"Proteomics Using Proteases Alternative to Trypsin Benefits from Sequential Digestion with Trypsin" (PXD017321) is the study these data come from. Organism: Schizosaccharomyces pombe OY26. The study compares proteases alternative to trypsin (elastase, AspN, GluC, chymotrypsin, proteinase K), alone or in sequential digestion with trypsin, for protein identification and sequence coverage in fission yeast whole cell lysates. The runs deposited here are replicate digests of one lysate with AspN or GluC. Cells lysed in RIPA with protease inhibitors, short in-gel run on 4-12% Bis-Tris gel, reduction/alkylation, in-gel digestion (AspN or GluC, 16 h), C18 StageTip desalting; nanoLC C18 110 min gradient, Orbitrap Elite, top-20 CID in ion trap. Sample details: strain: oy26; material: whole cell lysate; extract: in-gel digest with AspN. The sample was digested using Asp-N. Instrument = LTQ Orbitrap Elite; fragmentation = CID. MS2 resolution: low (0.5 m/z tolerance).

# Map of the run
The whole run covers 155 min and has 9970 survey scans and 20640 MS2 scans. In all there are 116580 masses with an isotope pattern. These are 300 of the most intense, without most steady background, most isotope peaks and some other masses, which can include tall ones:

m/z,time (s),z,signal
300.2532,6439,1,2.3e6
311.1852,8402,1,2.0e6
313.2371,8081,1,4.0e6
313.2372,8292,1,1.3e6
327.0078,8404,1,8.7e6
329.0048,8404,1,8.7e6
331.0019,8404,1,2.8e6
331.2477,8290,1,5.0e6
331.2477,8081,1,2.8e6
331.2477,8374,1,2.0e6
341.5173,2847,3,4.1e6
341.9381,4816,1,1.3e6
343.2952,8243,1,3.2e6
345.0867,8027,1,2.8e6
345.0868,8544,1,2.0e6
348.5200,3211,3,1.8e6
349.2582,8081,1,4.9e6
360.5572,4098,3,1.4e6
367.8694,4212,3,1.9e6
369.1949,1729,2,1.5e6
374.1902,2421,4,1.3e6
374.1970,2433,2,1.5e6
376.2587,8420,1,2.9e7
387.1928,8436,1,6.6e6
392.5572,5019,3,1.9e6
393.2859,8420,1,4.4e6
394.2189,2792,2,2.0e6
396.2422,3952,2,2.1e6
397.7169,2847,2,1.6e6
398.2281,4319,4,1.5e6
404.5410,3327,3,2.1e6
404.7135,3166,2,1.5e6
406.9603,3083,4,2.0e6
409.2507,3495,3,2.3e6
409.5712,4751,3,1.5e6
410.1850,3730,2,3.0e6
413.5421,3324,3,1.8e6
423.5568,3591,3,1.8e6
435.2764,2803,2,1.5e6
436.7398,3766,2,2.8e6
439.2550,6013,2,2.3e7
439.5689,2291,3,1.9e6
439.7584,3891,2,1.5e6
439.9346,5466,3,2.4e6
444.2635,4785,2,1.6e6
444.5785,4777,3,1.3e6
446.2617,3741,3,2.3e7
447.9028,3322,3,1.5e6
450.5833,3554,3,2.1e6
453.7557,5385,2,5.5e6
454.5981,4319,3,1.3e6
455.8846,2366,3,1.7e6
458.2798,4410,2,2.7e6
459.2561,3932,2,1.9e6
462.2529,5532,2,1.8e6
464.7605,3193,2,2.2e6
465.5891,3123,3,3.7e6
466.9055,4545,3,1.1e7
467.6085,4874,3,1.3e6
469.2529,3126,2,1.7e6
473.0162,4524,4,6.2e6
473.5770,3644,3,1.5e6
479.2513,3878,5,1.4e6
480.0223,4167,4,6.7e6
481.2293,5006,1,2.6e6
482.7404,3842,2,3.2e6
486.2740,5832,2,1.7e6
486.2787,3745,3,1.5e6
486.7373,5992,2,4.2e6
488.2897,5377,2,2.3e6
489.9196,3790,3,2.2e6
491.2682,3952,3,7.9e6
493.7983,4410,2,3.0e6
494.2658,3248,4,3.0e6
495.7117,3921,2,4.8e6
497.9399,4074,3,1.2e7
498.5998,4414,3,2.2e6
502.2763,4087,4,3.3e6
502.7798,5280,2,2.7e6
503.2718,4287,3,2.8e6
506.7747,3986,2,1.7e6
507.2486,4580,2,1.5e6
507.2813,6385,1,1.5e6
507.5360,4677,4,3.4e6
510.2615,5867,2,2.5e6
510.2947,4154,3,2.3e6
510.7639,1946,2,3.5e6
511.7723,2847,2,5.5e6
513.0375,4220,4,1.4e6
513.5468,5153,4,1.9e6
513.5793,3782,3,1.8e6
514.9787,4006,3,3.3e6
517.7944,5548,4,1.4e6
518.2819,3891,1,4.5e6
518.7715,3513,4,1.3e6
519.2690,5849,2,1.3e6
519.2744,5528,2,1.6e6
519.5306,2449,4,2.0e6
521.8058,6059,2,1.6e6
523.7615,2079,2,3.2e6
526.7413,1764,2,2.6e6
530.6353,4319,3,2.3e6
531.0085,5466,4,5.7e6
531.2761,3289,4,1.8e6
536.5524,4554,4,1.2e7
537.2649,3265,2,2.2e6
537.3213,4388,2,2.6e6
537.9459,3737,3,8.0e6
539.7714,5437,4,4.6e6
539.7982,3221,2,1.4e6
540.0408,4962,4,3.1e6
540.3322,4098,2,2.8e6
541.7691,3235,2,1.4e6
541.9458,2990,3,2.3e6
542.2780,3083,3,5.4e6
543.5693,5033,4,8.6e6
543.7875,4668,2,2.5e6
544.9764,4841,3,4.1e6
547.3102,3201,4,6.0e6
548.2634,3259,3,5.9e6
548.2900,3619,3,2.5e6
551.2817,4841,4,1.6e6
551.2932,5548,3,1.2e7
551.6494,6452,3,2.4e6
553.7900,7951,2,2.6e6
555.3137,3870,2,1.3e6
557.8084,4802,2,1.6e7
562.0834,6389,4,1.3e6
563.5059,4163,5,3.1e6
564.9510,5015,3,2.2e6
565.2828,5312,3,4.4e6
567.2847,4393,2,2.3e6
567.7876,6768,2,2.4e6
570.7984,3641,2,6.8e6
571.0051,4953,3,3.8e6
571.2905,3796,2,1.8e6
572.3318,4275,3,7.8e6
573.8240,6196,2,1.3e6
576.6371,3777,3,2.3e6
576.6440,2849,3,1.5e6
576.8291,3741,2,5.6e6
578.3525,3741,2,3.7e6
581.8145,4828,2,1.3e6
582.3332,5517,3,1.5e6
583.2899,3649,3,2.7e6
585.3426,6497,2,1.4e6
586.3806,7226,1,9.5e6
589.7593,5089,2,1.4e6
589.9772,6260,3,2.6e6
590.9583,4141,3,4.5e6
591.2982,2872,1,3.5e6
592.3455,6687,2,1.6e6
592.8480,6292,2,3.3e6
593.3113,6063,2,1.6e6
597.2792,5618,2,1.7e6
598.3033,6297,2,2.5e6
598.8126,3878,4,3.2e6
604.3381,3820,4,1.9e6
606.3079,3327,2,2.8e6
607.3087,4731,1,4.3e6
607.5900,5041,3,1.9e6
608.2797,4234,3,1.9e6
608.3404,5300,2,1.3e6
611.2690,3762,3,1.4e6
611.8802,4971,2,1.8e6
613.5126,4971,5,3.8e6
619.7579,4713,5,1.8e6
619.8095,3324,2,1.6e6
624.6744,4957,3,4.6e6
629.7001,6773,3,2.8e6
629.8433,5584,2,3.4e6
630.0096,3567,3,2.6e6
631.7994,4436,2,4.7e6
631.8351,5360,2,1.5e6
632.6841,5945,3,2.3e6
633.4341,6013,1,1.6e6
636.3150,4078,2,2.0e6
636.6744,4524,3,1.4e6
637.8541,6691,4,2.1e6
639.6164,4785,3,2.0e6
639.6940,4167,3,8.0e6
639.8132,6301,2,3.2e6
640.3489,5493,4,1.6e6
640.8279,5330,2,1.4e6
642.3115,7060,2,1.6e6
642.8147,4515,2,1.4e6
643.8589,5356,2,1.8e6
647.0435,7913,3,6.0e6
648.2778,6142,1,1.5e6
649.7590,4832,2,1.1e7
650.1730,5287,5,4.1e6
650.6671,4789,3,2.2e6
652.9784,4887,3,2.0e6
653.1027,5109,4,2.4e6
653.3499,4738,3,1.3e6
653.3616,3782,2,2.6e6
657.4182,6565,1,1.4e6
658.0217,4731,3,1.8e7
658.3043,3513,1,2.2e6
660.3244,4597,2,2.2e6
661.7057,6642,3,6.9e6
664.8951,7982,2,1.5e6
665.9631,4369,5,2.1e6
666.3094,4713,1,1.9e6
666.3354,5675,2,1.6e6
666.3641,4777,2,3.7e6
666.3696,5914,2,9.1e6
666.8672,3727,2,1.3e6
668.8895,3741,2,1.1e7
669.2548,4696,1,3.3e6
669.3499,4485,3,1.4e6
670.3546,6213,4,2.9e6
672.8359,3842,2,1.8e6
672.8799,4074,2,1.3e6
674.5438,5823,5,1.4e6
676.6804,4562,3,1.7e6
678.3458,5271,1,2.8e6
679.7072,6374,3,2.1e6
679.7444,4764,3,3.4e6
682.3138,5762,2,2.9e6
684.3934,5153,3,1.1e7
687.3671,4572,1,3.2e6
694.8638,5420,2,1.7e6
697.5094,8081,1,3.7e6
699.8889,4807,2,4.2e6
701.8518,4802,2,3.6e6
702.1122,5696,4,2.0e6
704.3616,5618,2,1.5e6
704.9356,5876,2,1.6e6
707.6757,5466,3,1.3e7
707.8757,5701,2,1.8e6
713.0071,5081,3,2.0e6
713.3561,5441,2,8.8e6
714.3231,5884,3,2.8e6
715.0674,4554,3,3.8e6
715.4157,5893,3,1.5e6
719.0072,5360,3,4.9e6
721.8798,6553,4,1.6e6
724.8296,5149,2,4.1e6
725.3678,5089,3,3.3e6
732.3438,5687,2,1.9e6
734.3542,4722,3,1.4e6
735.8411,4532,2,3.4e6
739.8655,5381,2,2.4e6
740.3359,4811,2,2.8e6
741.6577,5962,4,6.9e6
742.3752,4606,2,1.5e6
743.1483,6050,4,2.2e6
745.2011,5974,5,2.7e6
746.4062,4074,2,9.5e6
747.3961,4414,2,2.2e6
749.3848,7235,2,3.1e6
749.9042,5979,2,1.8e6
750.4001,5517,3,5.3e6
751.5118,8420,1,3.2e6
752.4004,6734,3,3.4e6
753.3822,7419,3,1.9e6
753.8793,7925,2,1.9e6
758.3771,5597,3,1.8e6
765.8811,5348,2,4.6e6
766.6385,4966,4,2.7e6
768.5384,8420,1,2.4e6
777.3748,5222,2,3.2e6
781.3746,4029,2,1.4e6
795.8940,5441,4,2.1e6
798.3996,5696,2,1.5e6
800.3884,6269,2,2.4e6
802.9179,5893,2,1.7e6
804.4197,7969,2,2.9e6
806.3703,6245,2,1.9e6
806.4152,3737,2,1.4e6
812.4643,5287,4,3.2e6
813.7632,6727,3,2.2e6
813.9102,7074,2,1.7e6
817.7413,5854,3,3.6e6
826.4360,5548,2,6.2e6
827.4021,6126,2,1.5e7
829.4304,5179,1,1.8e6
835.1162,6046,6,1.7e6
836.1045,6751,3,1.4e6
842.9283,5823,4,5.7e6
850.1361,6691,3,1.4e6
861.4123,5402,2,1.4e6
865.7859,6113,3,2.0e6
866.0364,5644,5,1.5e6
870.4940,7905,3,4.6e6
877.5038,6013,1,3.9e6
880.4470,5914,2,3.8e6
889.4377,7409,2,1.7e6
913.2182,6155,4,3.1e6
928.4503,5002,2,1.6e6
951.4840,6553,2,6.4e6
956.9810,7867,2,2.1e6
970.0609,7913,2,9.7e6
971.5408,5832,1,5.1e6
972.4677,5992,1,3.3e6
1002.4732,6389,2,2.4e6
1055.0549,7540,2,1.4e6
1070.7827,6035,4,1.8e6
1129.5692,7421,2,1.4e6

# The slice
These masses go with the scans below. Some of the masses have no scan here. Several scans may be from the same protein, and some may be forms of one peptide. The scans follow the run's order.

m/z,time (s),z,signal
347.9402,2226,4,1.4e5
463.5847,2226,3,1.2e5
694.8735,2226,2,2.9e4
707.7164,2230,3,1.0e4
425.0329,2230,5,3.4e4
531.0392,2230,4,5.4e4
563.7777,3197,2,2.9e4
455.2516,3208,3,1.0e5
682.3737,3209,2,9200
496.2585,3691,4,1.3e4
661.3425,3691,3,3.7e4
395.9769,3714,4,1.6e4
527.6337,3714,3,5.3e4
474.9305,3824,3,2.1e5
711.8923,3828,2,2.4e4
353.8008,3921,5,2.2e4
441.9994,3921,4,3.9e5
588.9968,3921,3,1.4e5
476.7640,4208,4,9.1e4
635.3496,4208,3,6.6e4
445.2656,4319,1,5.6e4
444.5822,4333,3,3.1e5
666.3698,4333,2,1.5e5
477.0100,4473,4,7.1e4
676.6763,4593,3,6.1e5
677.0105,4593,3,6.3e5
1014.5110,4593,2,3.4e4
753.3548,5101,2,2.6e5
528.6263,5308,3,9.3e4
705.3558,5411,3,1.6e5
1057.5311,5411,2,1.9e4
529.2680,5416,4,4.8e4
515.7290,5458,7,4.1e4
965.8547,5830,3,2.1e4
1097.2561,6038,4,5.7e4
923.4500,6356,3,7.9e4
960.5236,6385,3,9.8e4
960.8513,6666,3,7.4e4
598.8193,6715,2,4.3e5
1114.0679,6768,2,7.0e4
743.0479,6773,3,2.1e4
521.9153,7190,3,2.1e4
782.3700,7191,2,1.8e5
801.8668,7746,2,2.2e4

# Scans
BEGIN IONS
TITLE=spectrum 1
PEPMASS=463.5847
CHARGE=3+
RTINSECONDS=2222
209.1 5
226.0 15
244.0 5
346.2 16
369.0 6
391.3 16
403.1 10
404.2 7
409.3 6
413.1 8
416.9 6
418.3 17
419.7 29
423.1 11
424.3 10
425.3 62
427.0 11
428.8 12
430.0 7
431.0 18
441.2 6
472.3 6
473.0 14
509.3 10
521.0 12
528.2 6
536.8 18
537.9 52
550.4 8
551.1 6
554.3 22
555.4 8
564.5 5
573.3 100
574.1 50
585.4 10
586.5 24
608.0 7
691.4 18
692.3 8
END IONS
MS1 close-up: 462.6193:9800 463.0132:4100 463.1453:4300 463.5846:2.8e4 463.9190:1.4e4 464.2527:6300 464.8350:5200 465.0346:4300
Sequences that fit:
1. DKAGNVIHLHER | firm
Assigned peaks: {"441.2": "y3", "554.3": "y4", "691.4": "y5", "346.2": "y5 2+", "403.1": "y6 2+", "509.3": "y8 2+", "537.9": "y9 2+", "573.3": "y10 2+", "425.3": "y11 3+", "585.4": "b6", "418.3": "b8 2+", "608.0": "b11 2+", "409.3": "b8-H2O 2+", "555.4": "y4 isotope", "692.3": "y5 isotope"}

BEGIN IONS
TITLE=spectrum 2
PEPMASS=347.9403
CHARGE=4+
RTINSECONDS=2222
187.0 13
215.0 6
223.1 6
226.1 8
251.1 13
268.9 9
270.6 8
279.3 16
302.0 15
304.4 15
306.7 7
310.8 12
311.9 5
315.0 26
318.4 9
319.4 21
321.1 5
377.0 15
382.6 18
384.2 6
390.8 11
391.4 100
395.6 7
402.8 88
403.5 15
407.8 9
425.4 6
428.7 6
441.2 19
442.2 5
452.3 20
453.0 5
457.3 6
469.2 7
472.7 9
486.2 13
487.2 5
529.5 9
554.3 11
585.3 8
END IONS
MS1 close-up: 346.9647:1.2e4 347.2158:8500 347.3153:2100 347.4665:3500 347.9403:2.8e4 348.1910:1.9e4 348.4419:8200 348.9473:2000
The same neutral mass as scan 1, at another charge and at about the same time. Recurring here: scan 1's b6, y3, y4 and y6 2+.
Sequences that fit:
1. DKAGNVIHLHER | firm
Assigned peaks: {"441.2": "y3", "554.3": "y4", "402.8": "y6 2+", "452.3": "y7 2+", "486.2": "b5", "585.3": "b6", "226.1": "b2-H2O", "469.2": "b5-NH3", "442.2": "y3 isotope", "487.2": "b5 isotope"}

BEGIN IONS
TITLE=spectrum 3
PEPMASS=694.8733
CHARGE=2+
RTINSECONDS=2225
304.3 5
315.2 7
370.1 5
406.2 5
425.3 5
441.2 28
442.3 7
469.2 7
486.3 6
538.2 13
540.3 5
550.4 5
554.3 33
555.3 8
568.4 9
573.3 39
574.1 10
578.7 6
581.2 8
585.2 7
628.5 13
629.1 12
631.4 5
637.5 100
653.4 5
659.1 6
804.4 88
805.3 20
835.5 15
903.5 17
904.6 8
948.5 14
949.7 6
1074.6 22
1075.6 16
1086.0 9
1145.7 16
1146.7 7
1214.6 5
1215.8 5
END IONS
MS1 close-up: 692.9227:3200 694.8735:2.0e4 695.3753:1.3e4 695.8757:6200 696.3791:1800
Same neutral mass as scan 2, at another charge and at about the same time. Shared peaks include scan 2's b5, b6, y3 and y4.
Sequences that fit:
1. DKAGNVIHLHER | firm
Assigned peaks: {"304.3": "y2", "441.2": "y3", "554.3": "y4", "804.4": "y6", "903.5": "y7", "1074.6": "y9", "538.2": "y9 2+", "1145.7": "y10", "573.3": "y10 2+", "637.5": "y11 2+", "315.2": "b3", "486.3": "b5", "585.2": "b6", "835.5": "b8", "948.5": "b9", "1214.6": "b11", "628.5": "y11-H2O 2+", "469.2": "b5-NH3", "568.4": "b6-NH3", "442.3": "y3 isotope", "555.3": "y4 isotope", "805.3": "y6 isotope", "904.6": "y7 isotope", "1075.6": "y9 isotope", "1146.7": "y10 isotope"}

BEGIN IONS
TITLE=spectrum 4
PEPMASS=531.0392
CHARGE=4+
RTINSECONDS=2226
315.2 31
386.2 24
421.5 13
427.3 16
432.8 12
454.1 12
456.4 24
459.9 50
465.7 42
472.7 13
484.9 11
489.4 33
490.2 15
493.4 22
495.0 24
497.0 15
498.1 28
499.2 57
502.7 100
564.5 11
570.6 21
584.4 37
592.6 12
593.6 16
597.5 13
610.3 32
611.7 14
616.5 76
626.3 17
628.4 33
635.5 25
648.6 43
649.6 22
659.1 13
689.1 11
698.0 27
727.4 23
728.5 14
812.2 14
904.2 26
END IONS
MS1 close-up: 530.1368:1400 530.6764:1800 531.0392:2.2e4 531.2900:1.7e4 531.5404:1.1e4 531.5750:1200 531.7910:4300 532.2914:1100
Sequences that fit:
1. DC[Carbamidomethyl]SVQRRHQKVVEIAPAK | firm
Assigned peaks: {"315.2": "y3", "386.2": "y4", "499.2": "y5", "628.4": "y6", "727.4": "y7", "610.3": "y11 2+", "584.4": "b9 2+", "648.6": "b10 2+", "432.8": "b10 3+", "698.0": "b11 2+", "465.7": "b11 3+", "812.2": "b13 2+", "904.2": "b15 2+", "728.5": "y7 isotope"}

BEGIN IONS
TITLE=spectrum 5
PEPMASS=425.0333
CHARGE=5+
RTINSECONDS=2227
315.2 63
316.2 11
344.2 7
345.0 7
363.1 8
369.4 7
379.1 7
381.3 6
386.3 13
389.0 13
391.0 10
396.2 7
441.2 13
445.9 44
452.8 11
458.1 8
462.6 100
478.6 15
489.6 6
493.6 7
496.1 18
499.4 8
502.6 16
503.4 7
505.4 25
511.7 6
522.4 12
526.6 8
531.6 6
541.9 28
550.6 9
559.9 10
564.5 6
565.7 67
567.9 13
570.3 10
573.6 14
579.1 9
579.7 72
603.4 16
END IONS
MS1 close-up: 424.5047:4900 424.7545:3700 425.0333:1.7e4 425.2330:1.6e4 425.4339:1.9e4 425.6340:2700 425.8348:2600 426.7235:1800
The same neutral mass as scan 4, at another charge and at about the same time. Shared peaks include scan 4's y3, y4 and y5.
Sequences that fit:
1. DC[Carbamidomethyl]SVQRRHQKVVEIAPAK | good
Assigned peaks: {"315.2": "y3", "386.3": "y4", "499.4": "y5", "363.1": "b3", "579.7": "b14 3+", "541.9": "y10 2+ or b13 3+"}

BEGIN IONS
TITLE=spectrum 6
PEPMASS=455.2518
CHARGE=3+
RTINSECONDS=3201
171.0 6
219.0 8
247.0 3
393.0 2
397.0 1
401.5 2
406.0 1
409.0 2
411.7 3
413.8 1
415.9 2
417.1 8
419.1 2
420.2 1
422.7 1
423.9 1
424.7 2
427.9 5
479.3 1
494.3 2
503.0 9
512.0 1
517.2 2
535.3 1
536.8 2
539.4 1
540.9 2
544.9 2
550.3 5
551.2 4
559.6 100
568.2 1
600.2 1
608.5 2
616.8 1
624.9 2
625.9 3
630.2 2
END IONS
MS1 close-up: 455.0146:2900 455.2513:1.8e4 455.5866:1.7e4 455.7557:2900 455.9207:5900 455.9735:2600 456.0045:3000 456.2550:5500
Sequences that fit:
1. DMLNPKKKYNL | firm
Assigned peaks: {"503.0": "y8 2+", "559.6": "y9 2+", "624.9": "y10 2+", "417.1": "y10 3+", "247.0": "b2", "219.0": "a2"}

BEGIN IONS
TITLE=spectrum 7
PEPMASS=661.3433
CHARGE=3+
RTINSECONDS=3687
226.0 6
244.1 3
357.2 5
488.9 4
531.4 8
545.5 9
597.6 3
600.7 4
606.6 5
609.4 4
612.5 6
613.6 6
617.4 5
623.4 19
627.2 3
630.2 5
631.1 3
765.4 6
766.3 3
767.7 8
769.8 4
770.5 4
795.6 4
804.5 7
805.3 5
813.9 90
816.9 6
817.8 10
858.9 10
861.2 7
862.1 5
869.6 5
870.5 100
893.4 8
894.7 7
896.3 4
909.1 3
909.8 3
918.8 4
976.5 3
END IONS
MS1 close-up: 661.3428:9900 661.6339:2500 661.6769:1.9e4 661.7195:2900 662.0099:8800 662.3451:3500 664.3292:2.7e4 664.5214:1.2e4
Sequences that fit:
1. DKISTRGFAIQC[Carbamidomethyl]RVTTE | firm
Assigned peaks: {"765.4": "y6", "893.4": "y7", "623.4": "y16 3+", "244.1": "b2", "357.2": "b3", "976.5": "b9", "488.9": "b9 2+", "609.4": "b11 2+", "545.5": "b10 2+ or b5", "858.9": "b15-NH3 2+ or b15-H2O 2+", "766.3": "y6 isotope"}

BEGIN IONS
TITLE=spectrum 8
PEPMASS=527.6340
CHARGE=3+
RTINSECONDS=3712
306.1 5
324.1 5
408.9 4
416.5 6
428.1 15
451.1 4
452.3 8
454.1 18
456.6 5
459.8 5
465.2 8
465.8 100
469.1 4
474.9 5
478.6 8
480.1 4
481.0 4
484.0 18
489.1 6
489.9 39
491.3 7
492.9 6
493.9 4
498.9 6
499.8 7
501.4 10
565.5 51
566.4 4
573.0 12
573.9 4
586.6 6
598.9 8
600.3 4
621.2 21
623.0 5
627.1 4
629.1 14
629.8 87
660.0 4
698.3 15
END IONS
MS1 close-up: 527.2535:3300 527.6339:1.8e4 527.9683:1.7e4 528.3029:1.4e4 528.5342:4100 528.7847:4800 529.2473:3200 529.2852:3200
Sequences that fit:
1. DAHQSLLATRVRTI | good
Assigned peaks: {"408.9": "y7 2+", "465.2": "y8 2+", "565.5": "y10 2+", "629.8": "y11 2+", "698.3": "y12 2+", "324.1": "b3", "452.3": "b4"}

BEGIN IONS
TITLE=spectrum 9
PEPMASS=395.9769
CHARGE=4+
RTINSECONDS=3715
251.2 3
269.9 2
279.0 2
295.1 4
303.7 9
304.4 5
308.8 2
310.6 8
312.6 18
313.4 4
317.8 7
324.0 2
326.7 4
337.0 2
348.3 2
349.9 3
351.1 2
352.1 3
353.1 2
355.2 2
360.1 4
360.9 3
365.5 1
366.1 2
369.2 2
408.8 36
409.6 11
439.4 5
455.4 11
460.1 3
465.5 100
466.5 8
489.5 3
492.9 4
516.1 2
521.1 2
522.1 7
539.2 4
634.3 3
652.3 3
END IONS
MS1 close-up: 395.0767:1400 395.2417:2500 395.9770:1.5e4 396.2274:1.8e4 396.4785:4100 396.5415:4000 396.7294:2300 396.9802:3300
Sequences that fit:
1. DAHQSLLATRVRTI | good
Assigned peaks: {"408.8": "y7 2+", "465.5": "y8 2+", "310.6": "y8 3+", "539.2": "b5", "652.3": "b6", "634.3": "b6-H2O"}

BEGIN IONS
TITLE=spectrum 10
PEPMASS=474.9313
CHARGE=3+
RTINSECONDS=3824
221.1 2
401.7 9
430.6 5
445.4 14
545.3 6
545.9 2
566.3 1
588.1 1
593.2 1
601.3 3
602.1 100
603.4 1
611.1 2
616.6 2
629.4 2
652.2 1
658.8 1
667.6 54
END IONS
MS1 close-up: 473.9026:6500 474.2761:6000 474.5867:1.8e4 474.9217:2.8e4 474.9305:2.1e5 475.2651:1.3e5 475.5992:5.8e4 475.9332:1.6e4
Sequences that fit:
1. DKPKHIEIQLMA | good
Assigned peaks: {"545.3": "b9 2+", "602.1": "b10 2+", "401.7": "b10 3+", "667.6": "b11 2+", "445.4": "b11 3+ or y4-NH3"}

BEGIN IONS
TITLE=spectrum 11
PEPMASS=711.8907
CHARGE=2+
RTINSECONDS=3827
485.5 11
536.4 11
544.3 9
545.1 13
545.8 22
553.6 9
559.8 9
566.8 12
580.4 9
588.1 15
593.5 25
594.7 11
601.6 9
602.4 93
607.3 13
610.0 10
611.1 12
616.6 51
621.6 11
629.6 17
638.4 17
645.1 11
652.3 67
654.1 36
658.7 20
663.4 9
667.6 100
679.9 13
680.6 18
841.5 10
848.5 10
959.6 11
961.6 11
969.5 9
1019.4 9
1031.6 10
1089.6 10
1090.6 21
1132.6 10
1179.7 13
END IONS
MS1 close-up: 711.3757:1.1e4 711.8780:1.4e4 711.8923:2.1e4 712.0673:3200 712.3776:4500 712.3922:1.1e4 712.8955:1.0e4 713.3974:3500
Sequences that fit:
1. DKPKHIEIQLMA | firm
Assigned peaks: {"1179.7": "y10", "848.5": "b7", "961.6": "b8", "1089.6": "b9", "667.6": "b11 2+"}

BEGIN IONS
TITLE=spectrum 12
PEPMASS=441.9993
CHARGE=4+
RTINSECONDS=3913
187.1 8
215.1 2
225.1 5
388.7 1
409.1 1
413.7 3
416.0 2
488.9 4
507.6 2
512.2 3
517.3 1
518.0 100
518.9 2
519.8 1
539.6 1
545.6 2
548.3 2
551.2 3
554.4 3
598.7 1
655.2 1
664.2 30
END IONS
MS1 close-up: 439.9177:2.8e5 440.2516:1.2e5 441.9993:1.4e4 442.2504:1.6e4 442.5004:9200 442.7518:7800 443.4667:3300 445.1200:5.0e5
Sequences that fit:
1. DVSHPSEKGWRKLLL | good
Assigned peaks: {"664.2": "y11 2+", "488.9": "y12 3+", "518.0": "y13 3+", "215.1": "b2", "187.1": "a2"}

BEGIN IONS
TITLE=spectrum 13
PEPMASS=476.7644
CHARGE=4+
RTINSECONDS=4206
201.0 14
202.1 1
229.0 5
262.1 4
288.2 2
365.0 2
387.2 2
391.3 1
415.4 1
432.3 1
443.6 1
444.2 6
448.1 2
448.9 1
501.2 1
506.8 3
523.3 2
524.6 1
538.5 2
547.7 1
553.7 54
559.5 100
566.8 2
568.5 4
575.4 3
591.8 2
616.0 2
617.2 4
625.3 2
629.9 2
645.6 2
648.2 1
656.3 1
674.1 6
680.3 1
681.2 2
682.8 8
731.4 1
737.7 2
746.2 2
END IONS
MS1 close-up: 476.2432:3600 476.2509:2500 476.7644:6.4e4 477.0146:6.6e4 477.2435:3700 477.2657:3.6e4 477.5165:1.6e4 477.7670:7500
Sequences that fit:
1. DIGKIEVYRSAGGNGVRL | firm
Assigned peaks: {"387.2": "y3", "444.2": "y4", "575.4": "y11 2+", "559.5": "y16 3+", "229.0": "b2", "674.1": "b13 2+", "201.0": "a2"}

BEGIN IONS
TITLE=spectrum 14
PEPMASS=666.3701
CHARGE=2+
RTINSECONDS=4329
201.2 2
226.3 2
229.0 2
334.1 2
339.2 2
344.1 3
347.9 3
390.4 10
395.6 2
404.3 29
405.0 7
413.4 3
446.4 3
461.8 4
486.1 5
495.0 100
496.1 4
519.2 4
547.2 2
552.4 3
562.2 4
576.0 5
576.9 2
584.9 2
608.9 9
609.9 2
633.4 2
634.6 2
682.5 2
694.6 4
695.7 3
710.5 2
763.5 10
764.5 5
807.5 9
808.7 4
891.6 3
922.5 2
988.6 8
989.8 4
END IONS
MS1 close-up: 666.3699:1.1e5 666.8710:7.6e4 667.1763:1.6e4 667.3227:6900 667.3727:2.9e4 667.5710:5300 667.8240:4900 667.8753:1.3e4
Sequences that fit:
1. DLDPKIRQALY | firm
Assigned peaks: {"763.5": "y6", "891.6": "y7", "446.4": "y7 2+", "988.6": "y8", "495.0": "y8 2+", "608.9": "y10 2+", "344.1": "b3", "682.5": "b6", "633.4": "y5-NH3", "201.2": "a2", "764.5": "y6 isotope", "989.8": "y8 isotope"}

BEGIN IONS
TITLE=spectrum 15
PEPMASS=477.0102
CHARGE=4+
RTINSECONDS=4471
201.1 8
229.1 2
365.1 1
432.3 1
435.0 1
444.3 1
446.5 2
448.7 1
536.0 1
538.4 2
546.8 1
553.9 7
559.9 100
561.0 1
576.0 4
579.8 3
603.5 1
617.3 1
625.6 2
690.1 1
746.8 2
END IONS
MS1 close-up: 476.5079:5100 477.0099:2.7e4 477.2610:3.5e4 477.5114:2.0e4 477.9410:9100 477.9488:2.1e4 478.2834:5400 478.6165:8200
Sequences that fit:
1. DIGKIEVYRSAGGN[Deamidated]GVRL | tentative
2. DIGKIEVYR[Deamidated]SAGGNGVRL | speculative
Assigned peaks under the best match: {"576.0": "y11 2+", "746.8": "y14 2+", "559.9": "y16 3+", "229.1": "b2", "201.1": "a2"}

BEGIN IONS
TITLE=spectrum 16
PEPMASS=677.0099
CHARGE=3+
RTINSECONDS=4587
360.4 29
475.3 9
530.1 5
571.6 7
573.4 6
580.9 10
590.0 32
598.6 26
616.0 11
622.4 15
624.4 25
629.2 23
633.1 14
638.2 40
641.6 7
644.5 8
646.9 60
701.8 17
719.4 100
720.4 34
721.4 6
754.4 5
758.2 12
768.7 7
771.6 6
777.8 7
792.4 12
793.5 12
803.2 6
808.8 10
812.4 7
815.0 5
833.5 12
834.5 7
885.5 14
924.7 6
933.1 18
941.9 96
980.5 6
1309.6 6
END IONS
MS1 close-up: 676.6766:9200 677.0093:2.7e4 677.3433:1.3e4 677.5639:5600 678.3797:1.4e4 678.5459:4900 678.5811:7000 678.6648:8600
Sequences that fit:
1. DALLHNQSTNTNPFSKLQ picked at isotope +1 | fair
2. DALLHNQSTN[Deamidated]TNPFSKLQ | speculative
Assigned peaks under the best match: {"475.3": "y4", "622.4": "y5", "719.4": "y6", "360.4": "y6 2+", "833.5": "y7", "808.8": "y14 2+", "792.4": "b7", "980.5": "b9", "598.6": "b11 2+", "1309.6": "b12", "941.9": "b17 2+", "720.4": "y6 isotope", "834.5": "y7 isotope"}

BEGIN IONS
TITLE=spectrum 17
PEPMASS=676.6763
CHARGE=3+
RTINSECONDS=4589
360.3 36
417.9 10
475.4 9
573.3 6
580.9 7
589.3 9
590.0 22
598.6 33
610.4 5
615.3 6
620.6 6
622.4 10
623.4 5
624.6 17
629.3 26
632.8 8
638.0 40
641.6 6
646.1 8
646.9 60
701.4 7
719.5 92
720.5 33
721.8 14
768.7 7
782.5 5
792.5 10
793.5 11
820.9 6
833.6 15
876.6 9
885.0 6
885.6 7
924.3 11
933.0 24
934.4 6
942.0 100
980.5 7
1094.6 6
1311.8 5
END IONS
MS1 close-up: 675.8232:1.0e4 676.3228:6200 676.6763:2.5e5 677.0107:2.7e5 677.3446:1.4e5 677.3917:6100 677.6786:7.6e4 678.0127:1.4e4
Sequences that fit:
1. DALLHNQSTNTNPFSKLQ | firm
Assigned peaks: {"475.4": "y4", "622.4": "y5", "719.5": "y6", "360.3": "y6 2+", "833.6": "y7", "792.5": "b7", "980.5": "b9", "1094.6": "b10", "598.6": "b11 2+", "820.9": "b15 2+", "885.0": "b16 2+", "701.4": "y6-H2O", "589.3": "b11-H2O 2+", "623.4": "y5 isotope", "720.5": "y6 isotope"}

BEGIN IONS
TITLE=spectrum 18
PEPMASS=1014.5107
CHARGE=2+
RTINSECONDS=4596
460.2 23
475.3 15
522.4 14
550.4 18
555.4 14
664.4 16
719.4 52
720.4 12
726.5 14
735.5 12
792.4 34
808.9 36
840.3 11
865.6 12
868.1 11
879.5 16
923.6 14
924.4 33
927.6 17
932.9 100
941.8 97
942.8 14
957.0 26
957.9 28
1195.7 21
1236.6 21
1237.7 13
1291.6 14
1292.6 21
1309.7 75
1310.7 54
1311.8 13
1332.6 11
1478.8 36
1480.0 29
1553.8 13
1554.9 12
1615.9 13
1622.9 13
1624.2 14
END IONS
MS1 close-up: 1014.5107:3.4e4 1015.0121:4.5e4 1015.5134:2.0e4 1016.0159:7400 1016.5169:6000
Same neutral mass as scan 17, at another charge and at about the same time. Shared peaks include that scan's b7, y4 and y6.
Sequences that fit:
1. DALLHNQSTNTNPFSKLQ | firm
Assigned peaks: {"475.3": "y4", "719.4": "y6", "1236.6": "y11", "1478.8": "y13", "1615.9": "y14", "808.9": "y14 2+", "957.0": "y17 2+", "550.4": "b5", "664.4": "b6", "792.4": "b7", "879.5": "b8", "1195.7": "b11", "1309.7": "b12", "1553.8": "b14", "941.8": "b17 2+", "1291.6": "b12-H2O", "1292.6": "b12-NH3", "1622.9": "b15-H2O", "522.4": "a5", "720.4": "y6 isotope", "1237.7": "y11 isotope", "1310.7": "b12 isotope", "1480.0": "y13 isotope", "1554.9": "b14 isotope"}

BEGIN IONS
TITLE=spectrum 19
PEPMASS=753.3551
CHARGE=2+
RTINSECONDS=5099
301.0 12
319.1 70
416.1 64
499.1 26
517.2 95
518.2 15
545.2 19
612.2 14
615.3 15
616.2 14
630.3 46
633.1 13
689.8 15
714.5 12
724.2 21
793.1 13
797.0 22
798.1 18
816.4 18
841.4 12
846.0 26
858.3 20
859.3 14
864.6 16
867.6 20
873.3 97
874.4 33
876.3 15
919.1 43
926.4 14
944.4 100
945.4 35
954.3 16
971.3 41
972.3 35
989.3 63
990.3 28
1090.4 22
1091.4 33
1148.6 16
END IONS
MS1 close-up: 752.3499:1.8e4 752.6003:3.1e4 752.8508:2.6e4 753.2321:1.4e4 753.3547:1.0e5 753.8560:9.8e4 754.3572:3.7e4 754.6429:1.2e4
Sequences that fit:
1. DGANGFAGSVITPHY | firm
Assigned peaks: {"319.1": "y2", "416.1": "y3", "517.2": "y4", "630.3": "y5", "816.4": "y7", "873.3": "y8", "944.4": "y9", "1091.4": "y10", "1148.6": "y11", "633.1": "b7", "876.3": "b10", "989.3": "b11", "1090.4": "b12", "301.0": "y2-H2O", "499.1": "y4-H2O", "612.2": "y5-H2O", "926.4": "y9-H2O", "545.2": "b6-NH3", "615.3": "b7-H2O", "858.3": "b10-H2O", "971.3": "b11-H2O", "518.2": "y4 isotope", "874.4": "y8 isotope", "945.4": "y9 isotope", "990.3": "b11 isotope"}

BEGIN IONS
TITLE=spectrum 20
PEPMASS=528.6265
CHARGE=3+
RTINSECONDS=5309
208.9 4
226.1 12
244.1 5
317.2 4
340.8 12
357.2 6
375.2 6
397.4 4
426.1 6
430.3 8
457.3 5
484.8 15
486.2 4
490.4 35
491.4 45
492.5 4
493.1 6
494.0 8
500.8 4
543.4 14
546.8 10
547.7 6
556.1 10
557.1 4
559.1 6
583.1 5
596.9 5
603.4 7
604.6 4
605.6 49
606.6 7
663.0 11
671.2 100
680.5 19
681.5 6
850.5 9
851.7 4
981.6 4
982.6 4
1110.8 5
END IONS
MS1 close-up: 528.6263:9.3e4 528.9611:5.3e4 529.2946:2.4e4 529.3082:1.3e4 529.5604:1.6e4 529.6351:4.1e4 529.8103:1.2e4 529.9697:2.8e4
Sequences that fit:
1. DKMVEMGIHILGIK | firm
Assigned peaks: {"317.2": "y3", "430.3": "y4", "543.4": "y5", "680.5": "y6", "340.8": "y6 2+", "397.4": "y7 2+", "850.5": "y8", "426.1": "y8 2+", "981.6": "y9", "491.4": "y9 2+", "1110.8": "y10", "556.1": "y10 2+", "605.6": "y11 2+", "671.2": "y12 2+", "490.4": "y13 3+", "244.1": "b2", "375.2": "b3", "603.4": "b5", "663.0": "b12 2+", "546.8": "y10-H2O 2+", "226.1": "b2-H2O", "357.2": "b3-H2O", "457.3": "b4-NH3", "681.5": "y6 isotope", "851.7": "y8 isotope"}

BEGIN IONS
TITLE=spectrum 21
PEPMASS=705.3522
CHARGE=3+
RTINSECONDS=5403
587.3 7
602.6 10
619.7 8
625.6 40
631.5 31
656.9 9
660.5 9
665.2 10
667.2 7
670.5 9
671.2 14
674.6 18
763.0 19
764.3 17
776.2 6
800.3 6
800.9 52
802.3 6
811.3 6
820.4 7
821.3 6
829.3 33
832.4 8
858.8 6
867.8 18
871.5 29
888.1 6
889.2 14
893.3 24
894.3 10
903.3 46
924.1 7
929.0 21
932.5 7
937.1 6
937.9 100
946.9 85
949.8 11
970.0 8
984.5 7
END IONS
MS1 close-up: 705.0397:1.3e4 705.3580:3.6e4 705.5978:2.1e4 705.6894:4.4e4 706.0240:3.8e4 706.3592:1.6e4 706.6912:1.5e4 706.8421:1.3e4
Sequences that fit:
1. DTLKESFERARSEALASFG | firm
Assigned peaks: {"764.3": "y14 2+", "829.3": "y15 2+", "893.3": "y16 2+", "949.8": "y17 2+", "587.3": "b5", "867.8": "b15 2+", "903.3": "b16 2+", "602.6": "b16 3+", "946.9": "b17 2+", "631.5": "b17 3+", "932.5": "b8-H2O"}

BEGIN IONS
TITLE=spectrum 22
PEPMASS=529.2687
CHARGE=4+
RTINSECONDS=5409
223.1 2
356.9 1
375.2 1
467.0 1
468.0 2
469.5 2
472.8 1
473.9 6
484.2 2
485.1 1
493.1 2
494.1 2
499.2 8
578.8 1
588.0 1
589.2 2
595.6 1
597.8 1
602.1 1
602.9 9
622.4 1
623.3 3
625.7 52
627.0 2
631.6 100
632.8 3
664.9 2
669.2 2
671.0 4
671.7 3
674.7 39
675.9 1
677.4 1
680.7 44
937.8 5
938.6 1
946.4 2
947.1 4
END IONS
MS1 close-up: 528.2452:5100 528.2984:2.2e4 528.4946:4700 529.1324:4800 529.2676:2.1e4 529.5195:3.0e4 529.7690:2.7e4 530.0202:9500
Sequences that fit:
1. DTLKESFERARSEALASFG | good
Assigned peaks: {"223.1": "y2", "946.4": "b17 2+", "631.6": "b17 3+", "680.7": "b18 3+", "674.7": "b6 or b18-H2O 3+"}

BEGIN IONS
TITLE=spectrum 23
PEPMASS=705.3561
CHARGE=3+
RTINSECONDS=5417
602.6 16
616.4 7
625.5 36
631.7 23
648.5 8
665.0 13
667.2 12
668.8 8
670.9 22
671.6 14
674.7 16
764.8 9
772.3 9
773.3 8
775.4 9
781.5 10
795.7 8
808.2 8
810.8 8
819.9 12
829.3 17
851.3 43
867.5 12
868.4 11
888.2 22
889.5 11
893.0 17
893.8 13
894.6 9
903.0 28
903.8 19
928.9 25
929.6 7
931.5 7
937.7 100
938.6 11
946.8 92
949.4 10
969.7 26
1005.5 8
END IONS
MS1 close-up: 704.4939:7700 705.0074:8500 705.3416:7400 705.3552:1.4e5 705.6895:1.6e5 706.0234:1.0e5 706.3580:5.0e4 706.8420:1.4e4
Sequences that fit:
1. DTLKESFERARSEALASFG | firm
Assigned peaks: {"781.5": "y8", "937.7": "y9", "764.8": "y14 2+", "829.3": "y15 2+", "674.7": "b6", "946.8": "b17 2+", "938.6": "y9 isotope"}

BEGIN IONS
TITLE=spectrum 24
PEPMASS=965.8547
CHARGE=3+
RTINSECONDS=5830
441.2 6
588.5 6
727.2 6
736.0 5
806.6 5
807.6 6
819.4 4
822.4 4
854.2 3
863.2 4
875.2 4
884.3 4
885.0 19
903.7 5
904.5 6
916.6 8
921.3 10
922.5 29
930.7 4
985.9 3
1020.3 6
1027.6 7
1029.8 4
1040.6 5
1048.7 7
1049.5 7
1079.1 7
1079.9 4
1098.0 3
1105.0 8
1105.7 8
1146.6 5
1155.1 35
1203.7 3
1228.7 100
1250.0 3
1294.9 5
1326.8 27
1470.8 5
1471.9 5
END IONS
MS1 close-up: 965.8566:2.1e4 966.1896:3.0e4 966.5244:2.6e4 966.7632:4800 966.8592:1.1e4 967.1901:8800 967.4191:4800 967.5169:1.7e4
Sequences that fit:
1. DLAVNGSSIKGQNGEPALKSEIVM[Oxidation]PVLL | good
Assigned peaks: {"441.2": "y4", "588.5": "y5", "806.6": "y15 2+", "1020.3": "y19 2+", "1470.8": "b15", "736.0": "b15 2+", "1048.7": "b21 2+", "1155.1": "b23 2+", "922.5": "b27 3+", "916.6": "b27-H2O 3+ or b27-NH3 3+", "1471.9": "b15 isotope"}

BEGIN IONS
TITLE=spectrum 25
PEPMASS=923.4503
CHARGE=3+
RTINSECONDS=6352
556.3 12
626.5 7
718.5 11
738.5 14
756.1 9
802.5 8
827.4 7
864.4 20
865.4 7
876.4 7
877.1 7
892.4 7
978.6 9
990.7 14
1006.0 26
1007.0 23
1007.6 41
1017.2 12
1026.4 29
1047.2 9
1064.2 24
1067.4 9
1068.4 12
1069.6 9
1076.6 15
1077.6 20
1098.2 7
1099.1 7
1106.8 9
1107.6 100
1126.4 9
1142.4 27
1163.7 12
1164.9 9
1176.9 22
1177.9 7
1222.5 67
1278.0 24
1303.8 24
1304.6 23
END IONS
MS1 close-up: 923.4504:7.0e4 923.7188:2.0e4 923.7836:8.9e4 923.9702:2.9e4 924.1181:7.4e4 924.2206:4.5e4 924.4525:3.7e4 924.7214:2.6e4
Sequences that fit:
1. DVNNLSLGIDAAKRAGGVVEATMC[Carbamidomethyl]YSG | firm
Assigned peaks: {"864.4": "y17 2+", "978.6": "y19 2+", "1163.7": "y23 2+", "1278.0": "y25 2+", "556.3": "b5", "827.4": "b17 2+", "876.4": "b18 2+", "990.7": "b20 2+", "1026.4": "b21 2+", "1076.6": "b22 2+", "1142.4": "b23 2+", "1222.5": "b24 2+", "1303.8": "b25 2+", "1098.2": "y22-H2O 2+", "738.5": "y22 3+ or b7-H2O", "1017.2": "y9 or b21-H2O 2+"}

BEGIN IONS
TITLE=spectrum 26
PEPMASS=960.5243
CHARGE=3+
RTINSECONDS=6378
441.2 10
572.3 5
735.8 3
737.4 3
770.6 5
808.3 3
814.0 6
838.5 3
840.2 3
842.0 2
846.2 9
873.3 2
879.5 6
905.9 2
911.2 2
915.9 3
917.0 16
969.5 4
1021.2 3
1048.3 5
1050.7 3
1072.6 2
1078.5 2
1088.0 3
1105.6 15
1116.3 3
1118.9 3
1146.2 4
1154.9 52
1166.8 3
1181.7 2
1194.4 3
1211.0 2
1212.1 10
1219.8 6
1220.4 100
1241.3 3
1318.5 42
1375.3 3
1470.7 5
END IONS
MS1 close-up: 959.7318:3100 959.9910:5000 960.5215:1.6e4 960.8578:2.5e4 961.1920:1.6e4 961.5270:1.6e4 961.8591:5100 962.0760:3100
Compared with scan 24, the neutral mass is about 15.99 Da lighter. Shared peaks include scan 24's b15, b23 2+ and y4. Shifted by that mass, divided by the ion's charge: that scan's b27 3+ to 917.0, y5 to 572.3.
Sequences that fit:
1. DLAVNGSSIKGQNGEPALKSEIVMPVLL | tentative
Assigned peaks: {"441.2": "y4", "572.3": "y5", "1241.3": "y24 2+", "1470.7": "b15", "1154.9": "b23 2+", "1220.4": "b24 2+", "846.2": "b25 3+", "1318.5": "b26 2+", "917.0": "b27 3+", "1211.0": "b24-H2O 2+", "1212.1": "b24-NH3 2+"}

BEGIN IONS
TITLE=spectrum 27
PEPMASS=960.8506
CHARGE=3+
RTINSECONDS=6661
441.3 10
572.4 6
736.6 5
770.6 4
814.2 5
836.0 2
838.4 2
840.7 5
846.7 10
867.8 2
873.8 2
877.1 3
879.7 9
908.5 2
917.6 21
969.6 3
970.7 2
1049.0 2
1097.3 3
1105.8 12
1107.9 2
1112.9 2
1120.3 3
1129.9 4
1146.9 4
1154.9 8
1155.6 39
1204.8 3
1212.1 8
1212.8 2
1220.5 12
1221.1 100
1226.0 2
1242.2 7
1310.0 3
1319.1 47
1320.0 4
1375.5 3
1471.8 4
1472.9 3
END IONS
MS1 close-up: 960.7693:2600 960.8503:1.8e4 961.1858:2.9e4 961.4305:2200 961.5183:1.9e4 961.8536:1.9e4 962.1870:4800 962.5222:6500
Sequences that fit:
1. DLAVN[Deamidated]GSSIKGQNGEPALKSEIVMPVLL | tentative
2. DLAVNGSSIKGQN[Deamidated]GEPALKSEIVMPVLL | speculative
Assigned peaks under the best match: {"441.3": "y4", "572.4": "y5", "1471.8": "b15", "736.6": "b15 2+", "877.1": "b18 2+", "1049.0": "b21 2+", "1105.8": "b22 2+", "1221.1": "b24 2+", "1319.1": "b26 2+", "879.7": "b26 3+", "1375.5": "b27 2+", "917.6": "b27 3+", "969.6": "b10-NH3", "846.7": "b25 3+ or y16-H2O 2+", "1472.9": "b15 isotope"}

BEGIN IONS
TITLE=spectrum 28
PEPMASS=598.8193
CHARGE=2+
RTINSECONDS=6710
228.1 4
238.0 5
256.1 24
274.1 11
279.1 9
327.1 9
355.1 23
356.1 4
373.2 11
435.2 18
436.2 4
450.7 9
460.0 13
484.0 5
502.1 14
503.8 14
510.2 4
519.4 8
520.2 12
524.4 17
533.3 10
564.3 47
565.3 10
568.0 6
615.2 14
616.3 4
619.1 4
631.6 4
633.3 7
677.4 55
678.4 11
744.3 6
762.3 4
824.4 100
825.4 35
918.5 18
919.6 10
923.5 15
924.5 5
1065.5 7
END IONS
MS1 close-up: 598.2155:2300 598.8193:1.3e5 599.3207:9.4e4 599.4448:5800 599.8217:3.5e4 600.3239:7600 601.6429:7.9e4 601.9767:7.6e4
Sequences that fit:
1. DGTVFIERFL | firm
Assigned peaks: {"279.1": "y2", "435.2": "y3", "564.3": "y4", "677.4": "y5", "824.4": "y6", "923.5": "y7", "274.1": "b3", "373.2": "b4", "520.2": "b5", "633.3": "b6", "762.3": "b7", "918.5": "b8", "1065.5": "b9", "533.3": "b9 2+", "503.8": "y8-H2O 2+", "256.1": "b3-H2O", "355.1": "b4-H2O", "502.1": "b5-H2O", "615.2": "b6-H2O", "744.3": "b7-H2O", "436.2": "y3 isotope", "565.3": "y4 isotope", "616.3": "b6-H2O isotope", "678.4": "y5 isotope", "825.4": "y6 isotope", "919.6": "b8 isotope", "924.5": "y7 isotope"}

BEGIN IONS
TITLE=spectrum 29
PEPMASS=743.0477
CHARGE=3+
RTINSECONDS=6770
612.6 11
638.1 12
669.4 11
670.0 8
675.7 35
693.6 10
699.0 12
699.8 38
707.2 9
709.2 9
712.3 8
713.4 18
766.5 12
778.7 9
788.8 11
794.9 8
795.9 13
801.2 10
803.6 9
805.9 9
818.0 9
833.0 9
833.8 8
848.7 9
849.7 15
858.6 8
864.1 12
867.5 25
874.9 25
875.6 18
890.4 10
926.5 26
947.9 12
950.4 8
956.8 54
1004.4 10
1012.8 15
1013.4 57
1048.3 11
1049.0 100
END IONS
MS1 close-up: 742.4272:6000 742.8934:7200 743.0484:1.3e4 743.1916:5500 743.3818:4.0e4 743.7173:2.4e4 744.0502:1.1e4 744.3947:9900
Sequences that fit:
1. DESYPIGKVGQYSPVGAYLAI | good
Assigned peaks: {"803.6": "y8", "669.4": "b12 2+", "874.9": "b17 2+", "956.8": "b18 2+", "1013.4": "b19 2+", "1049.0": "b20 2+", "890.4": "y9 or b8"}

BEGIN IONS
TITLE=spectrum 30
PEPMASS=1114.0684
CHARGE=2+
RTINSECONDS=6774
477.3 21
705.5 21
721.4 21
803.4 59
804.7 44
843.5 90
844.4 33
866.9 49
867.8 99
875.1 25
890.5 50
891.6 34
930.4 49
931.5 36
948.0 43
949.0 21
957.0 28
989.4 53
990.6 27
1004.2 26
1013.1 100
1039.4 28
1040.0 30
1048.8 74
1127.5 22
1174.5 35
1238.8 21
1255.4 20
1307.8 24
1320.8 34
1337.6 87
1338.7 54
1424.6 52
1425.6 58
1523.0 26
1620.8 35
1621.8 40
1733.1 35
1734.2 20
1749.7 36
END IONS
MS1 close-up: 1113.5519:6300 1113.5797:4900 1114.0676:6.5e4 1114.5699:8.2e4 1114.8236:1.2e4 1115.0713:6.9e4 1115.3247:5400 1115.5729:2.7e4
The same neutral mass as scan 29, in a different charge state and at about the same time. The peaks in common include that scan's b17 2+, b19 2+ and y8.
Sequences that fit:
1. DESYPIGKVGQYSPVGAYLAI | firm
Assigned peaks: {"803.4": "y8", "890.5": "y9", "1523.0": "y15", "1733.1": "y17", "866.9": "y17 2+", "989.4": "b9", "1174.5": "b11", "1424.6": "b13", "1620.8": "b15", "875.1": "b17 2+", "1013.1": "b19 2+", "1337.6": "y13 or b12", "891.6": "y9 isotope", "990.6": "b9 isotope", "1425.6": "b13 isotope", "1621.8": "b15 isotope", "1734.2": "y17 isotope"}

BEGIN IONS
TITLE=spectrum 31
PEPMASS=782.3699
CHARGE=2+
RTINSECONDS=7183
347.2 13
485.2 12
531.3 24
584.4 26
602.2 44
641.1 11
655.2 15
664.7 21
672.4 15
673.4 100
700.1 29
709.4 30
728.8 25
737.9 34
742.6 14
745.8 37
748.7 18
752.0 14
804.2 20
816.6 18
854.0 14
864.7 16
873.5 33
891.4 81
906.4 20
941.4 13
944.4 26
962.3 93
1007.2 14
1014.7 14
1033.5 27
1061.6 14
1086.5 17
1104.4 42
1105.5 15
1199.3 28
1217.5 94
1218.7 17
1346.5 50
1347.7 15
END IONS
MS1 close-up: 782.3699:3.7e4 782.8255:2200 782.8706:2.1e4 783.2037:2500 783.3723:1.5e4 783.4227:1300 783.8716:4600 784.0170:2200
Sequences that fit:
1. DSAGTAVASMAAALEAGA | firm
Assigned peaks: {"347.2": "y4", "531.3": "y6", "804.2": "y9", "891.4": "y10", "962.3": "y11", "1061.6": "y12", "1033.5": "b12", "1104.4": "b13", "1217.5": "b14", "1346.5": "b15", "485.2": "b6-H2O", "1086.5": "b13-H2O", "1199.3": "b14-H2O", "602.2": "y7 or b7", "655.2": "b8-H2O or y8-H2O", "673.4": "y8 or b8", "944.4": "b11-H2O or y11-H2O", "1105.5": "b13 isotope"}

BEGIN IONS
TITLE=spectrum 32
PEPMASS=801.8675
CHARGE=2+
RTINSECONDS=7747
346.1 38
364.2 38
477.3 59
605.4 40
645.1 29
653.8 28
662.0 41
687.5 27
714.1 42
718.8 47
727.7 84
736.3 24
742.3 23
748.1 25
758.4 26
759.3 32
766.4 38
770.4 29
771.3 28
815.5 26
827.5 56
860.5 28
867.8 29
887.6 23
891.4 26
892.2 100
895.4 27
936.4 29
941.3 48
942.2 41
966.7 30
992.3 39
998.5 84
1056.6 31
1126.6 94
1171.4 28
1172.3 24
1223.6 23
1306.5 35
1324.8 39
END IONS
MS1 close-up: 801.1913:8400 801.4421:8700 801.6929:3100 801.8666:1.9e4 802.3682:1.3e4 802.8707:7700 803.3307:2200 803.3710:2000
Sequences that fit:
1. DTFIQGNC[Carbamidomethyl]WTTFI | firm
Assigned peaks: {"827.5": "y6", "941.3": "y7", "998.5": "y8", "1126.6": "y9", "364.2": "b3", "477.3": "b4", "605.4": "b5", "936.4": "b8", "1223.6": "b10", "1324.8": "b11", "346.1": "b3-H2O", "758.4": "b7-H2O", "1306.5": "b11-H2O"}

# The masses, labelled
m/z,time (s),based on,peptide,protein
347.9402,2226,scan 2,DKAGNVIHLHER,pyr1
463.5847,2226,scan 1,DKAGNVIHLHER,pyr1
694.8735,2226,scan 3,DKAGNVIHLHER,pyr1
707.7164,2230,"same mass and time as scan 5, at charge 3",DC[Carbamidomethyl]SVQRRHQKVVEIAPAK,pyr1
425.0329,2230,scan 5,DC[Carbamidomethyl]SVQRRHQKVVEIAPAK,pyr1
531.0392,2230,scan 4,DC[Carbamidomethyl]SVQRRHQKVVEIAPAK,pyr1
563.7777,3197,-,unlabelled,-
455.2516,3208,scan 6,DMLNPKKKYNL,pyr1
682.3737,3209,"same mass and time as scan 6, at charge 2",DMLNPKKKYNL,pyr1
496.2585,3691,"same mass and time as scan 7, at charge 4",DKISTRGFAIQC[Carbamidomethyl]RVTTE,pyr1
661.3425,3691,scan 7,DKISTRGFAIQC[Carbamidomethyl]RVTTE,pyr1
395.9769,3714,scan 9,DAHQSLLATRVRTI,pyr1
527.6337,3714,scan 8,DAHQSLLATRVRTI,pyr1
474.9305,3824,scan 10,DKPKHIEIQLMA,pyr1
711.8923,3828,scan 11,DKPKHIEIQLMA,pyr1
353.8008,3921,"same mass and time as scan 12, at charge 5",DVSHPSEKGWRKLLL,pyr1
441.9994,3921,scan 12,DVSHPSEKGWRKLLL,pyr1
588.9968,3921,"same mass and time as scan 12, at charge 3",DVSHPSEKGWRKLLL,pyr1
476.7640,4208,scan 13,DIGKIEVYRSAGGNGVRL,pyr1
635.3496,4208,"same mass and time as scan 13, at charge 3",DIGKIEVYRSAGGNGVRL,pyr1
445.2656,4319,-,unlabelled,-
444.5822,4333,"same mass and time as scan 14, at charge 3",DLDPKIRQALY,pyr1
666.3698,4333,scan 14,DLDPKIRQALY,pyr1
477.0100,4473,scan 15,DIGKIEVYRSAGGN[Deamidated]GVRL (uncertain),"pyr1, if the peptide is right"
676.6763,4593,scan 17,DALLHNQSTNTNPFSKLQ,pyr1
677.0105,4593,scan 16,DALLHNQSTNTNPFSKLQ picked at isotope +1 (uncertain),pyr1
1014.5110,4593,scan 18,DALLHNQSTNTNPFSKLQ,pyr1
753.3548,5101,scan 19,DGANGFAGSVITPHY,pyr1
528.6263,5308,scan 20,DKMVEMGIHILGIK,pyr1
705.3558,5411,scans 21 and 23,DTLKESFERARSEALASFG,pyr1
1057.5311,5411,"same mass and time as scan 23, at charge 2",DTLKESFERARSEALASFG,pyr1
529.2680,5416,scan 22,DTLKESFERARSEALASFG,pyr1
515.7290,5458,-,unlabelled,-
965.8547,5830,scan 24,DLAVNGSSIKGQNGEPALKSEIVM[Oxidation]PVLL,pyr1
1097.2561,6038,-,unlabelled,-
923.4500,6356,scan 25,DVNNLSLGIDAAKRAGGVVEATMC[Carbamidomethyl]YSG,pyr1
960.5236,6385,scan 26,DLAVNGSSIKGQNGEPALKSEIVMPVLL (uncertain),"pyr1, if the peptide is right"
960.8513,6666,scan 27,DLAVN[Deamidated]GSSIKGQNGEPALKSEIVMPVLL (site uncertain),pyr1
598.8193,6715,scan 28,DGTVFIERFL,pyr1
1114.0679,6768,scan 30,DESYPIGKVGQYSPVGAYLAI,pyr1
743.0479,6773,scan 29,DESYPIGKVGQYSPVGAYLAI,pyr1
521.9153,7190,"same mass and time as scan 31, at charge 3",DSAGTAVASMAAALEAGA,pyr1
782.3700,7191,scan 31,DSAGTAVASMAAALEAGA,pyr1
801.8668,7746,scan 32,DTFIQGNC[Carbamidomethyl]WTTFI,pyr1

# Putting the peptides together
- Scans 1, 2, 3, 4, 5, 6, 7, 8, 9, 10, 11, 12, 13, 14, 16, 17, 18, 19, 20, 21, 22, 23, 24, 25, 27, 28, 29, 30, 31 and 32: 19 peptides of Pyruvate carboxylase (pyr1, Q9UUE1). These scans cover residues 6-23, 77-97, 209-290, 363-379, 388-420, 467-479, 504-531, 539-553, 579-592, 689-726, 734-747 and 780-797 of its 1185 residues. Scans 15 and 26 may belong here too.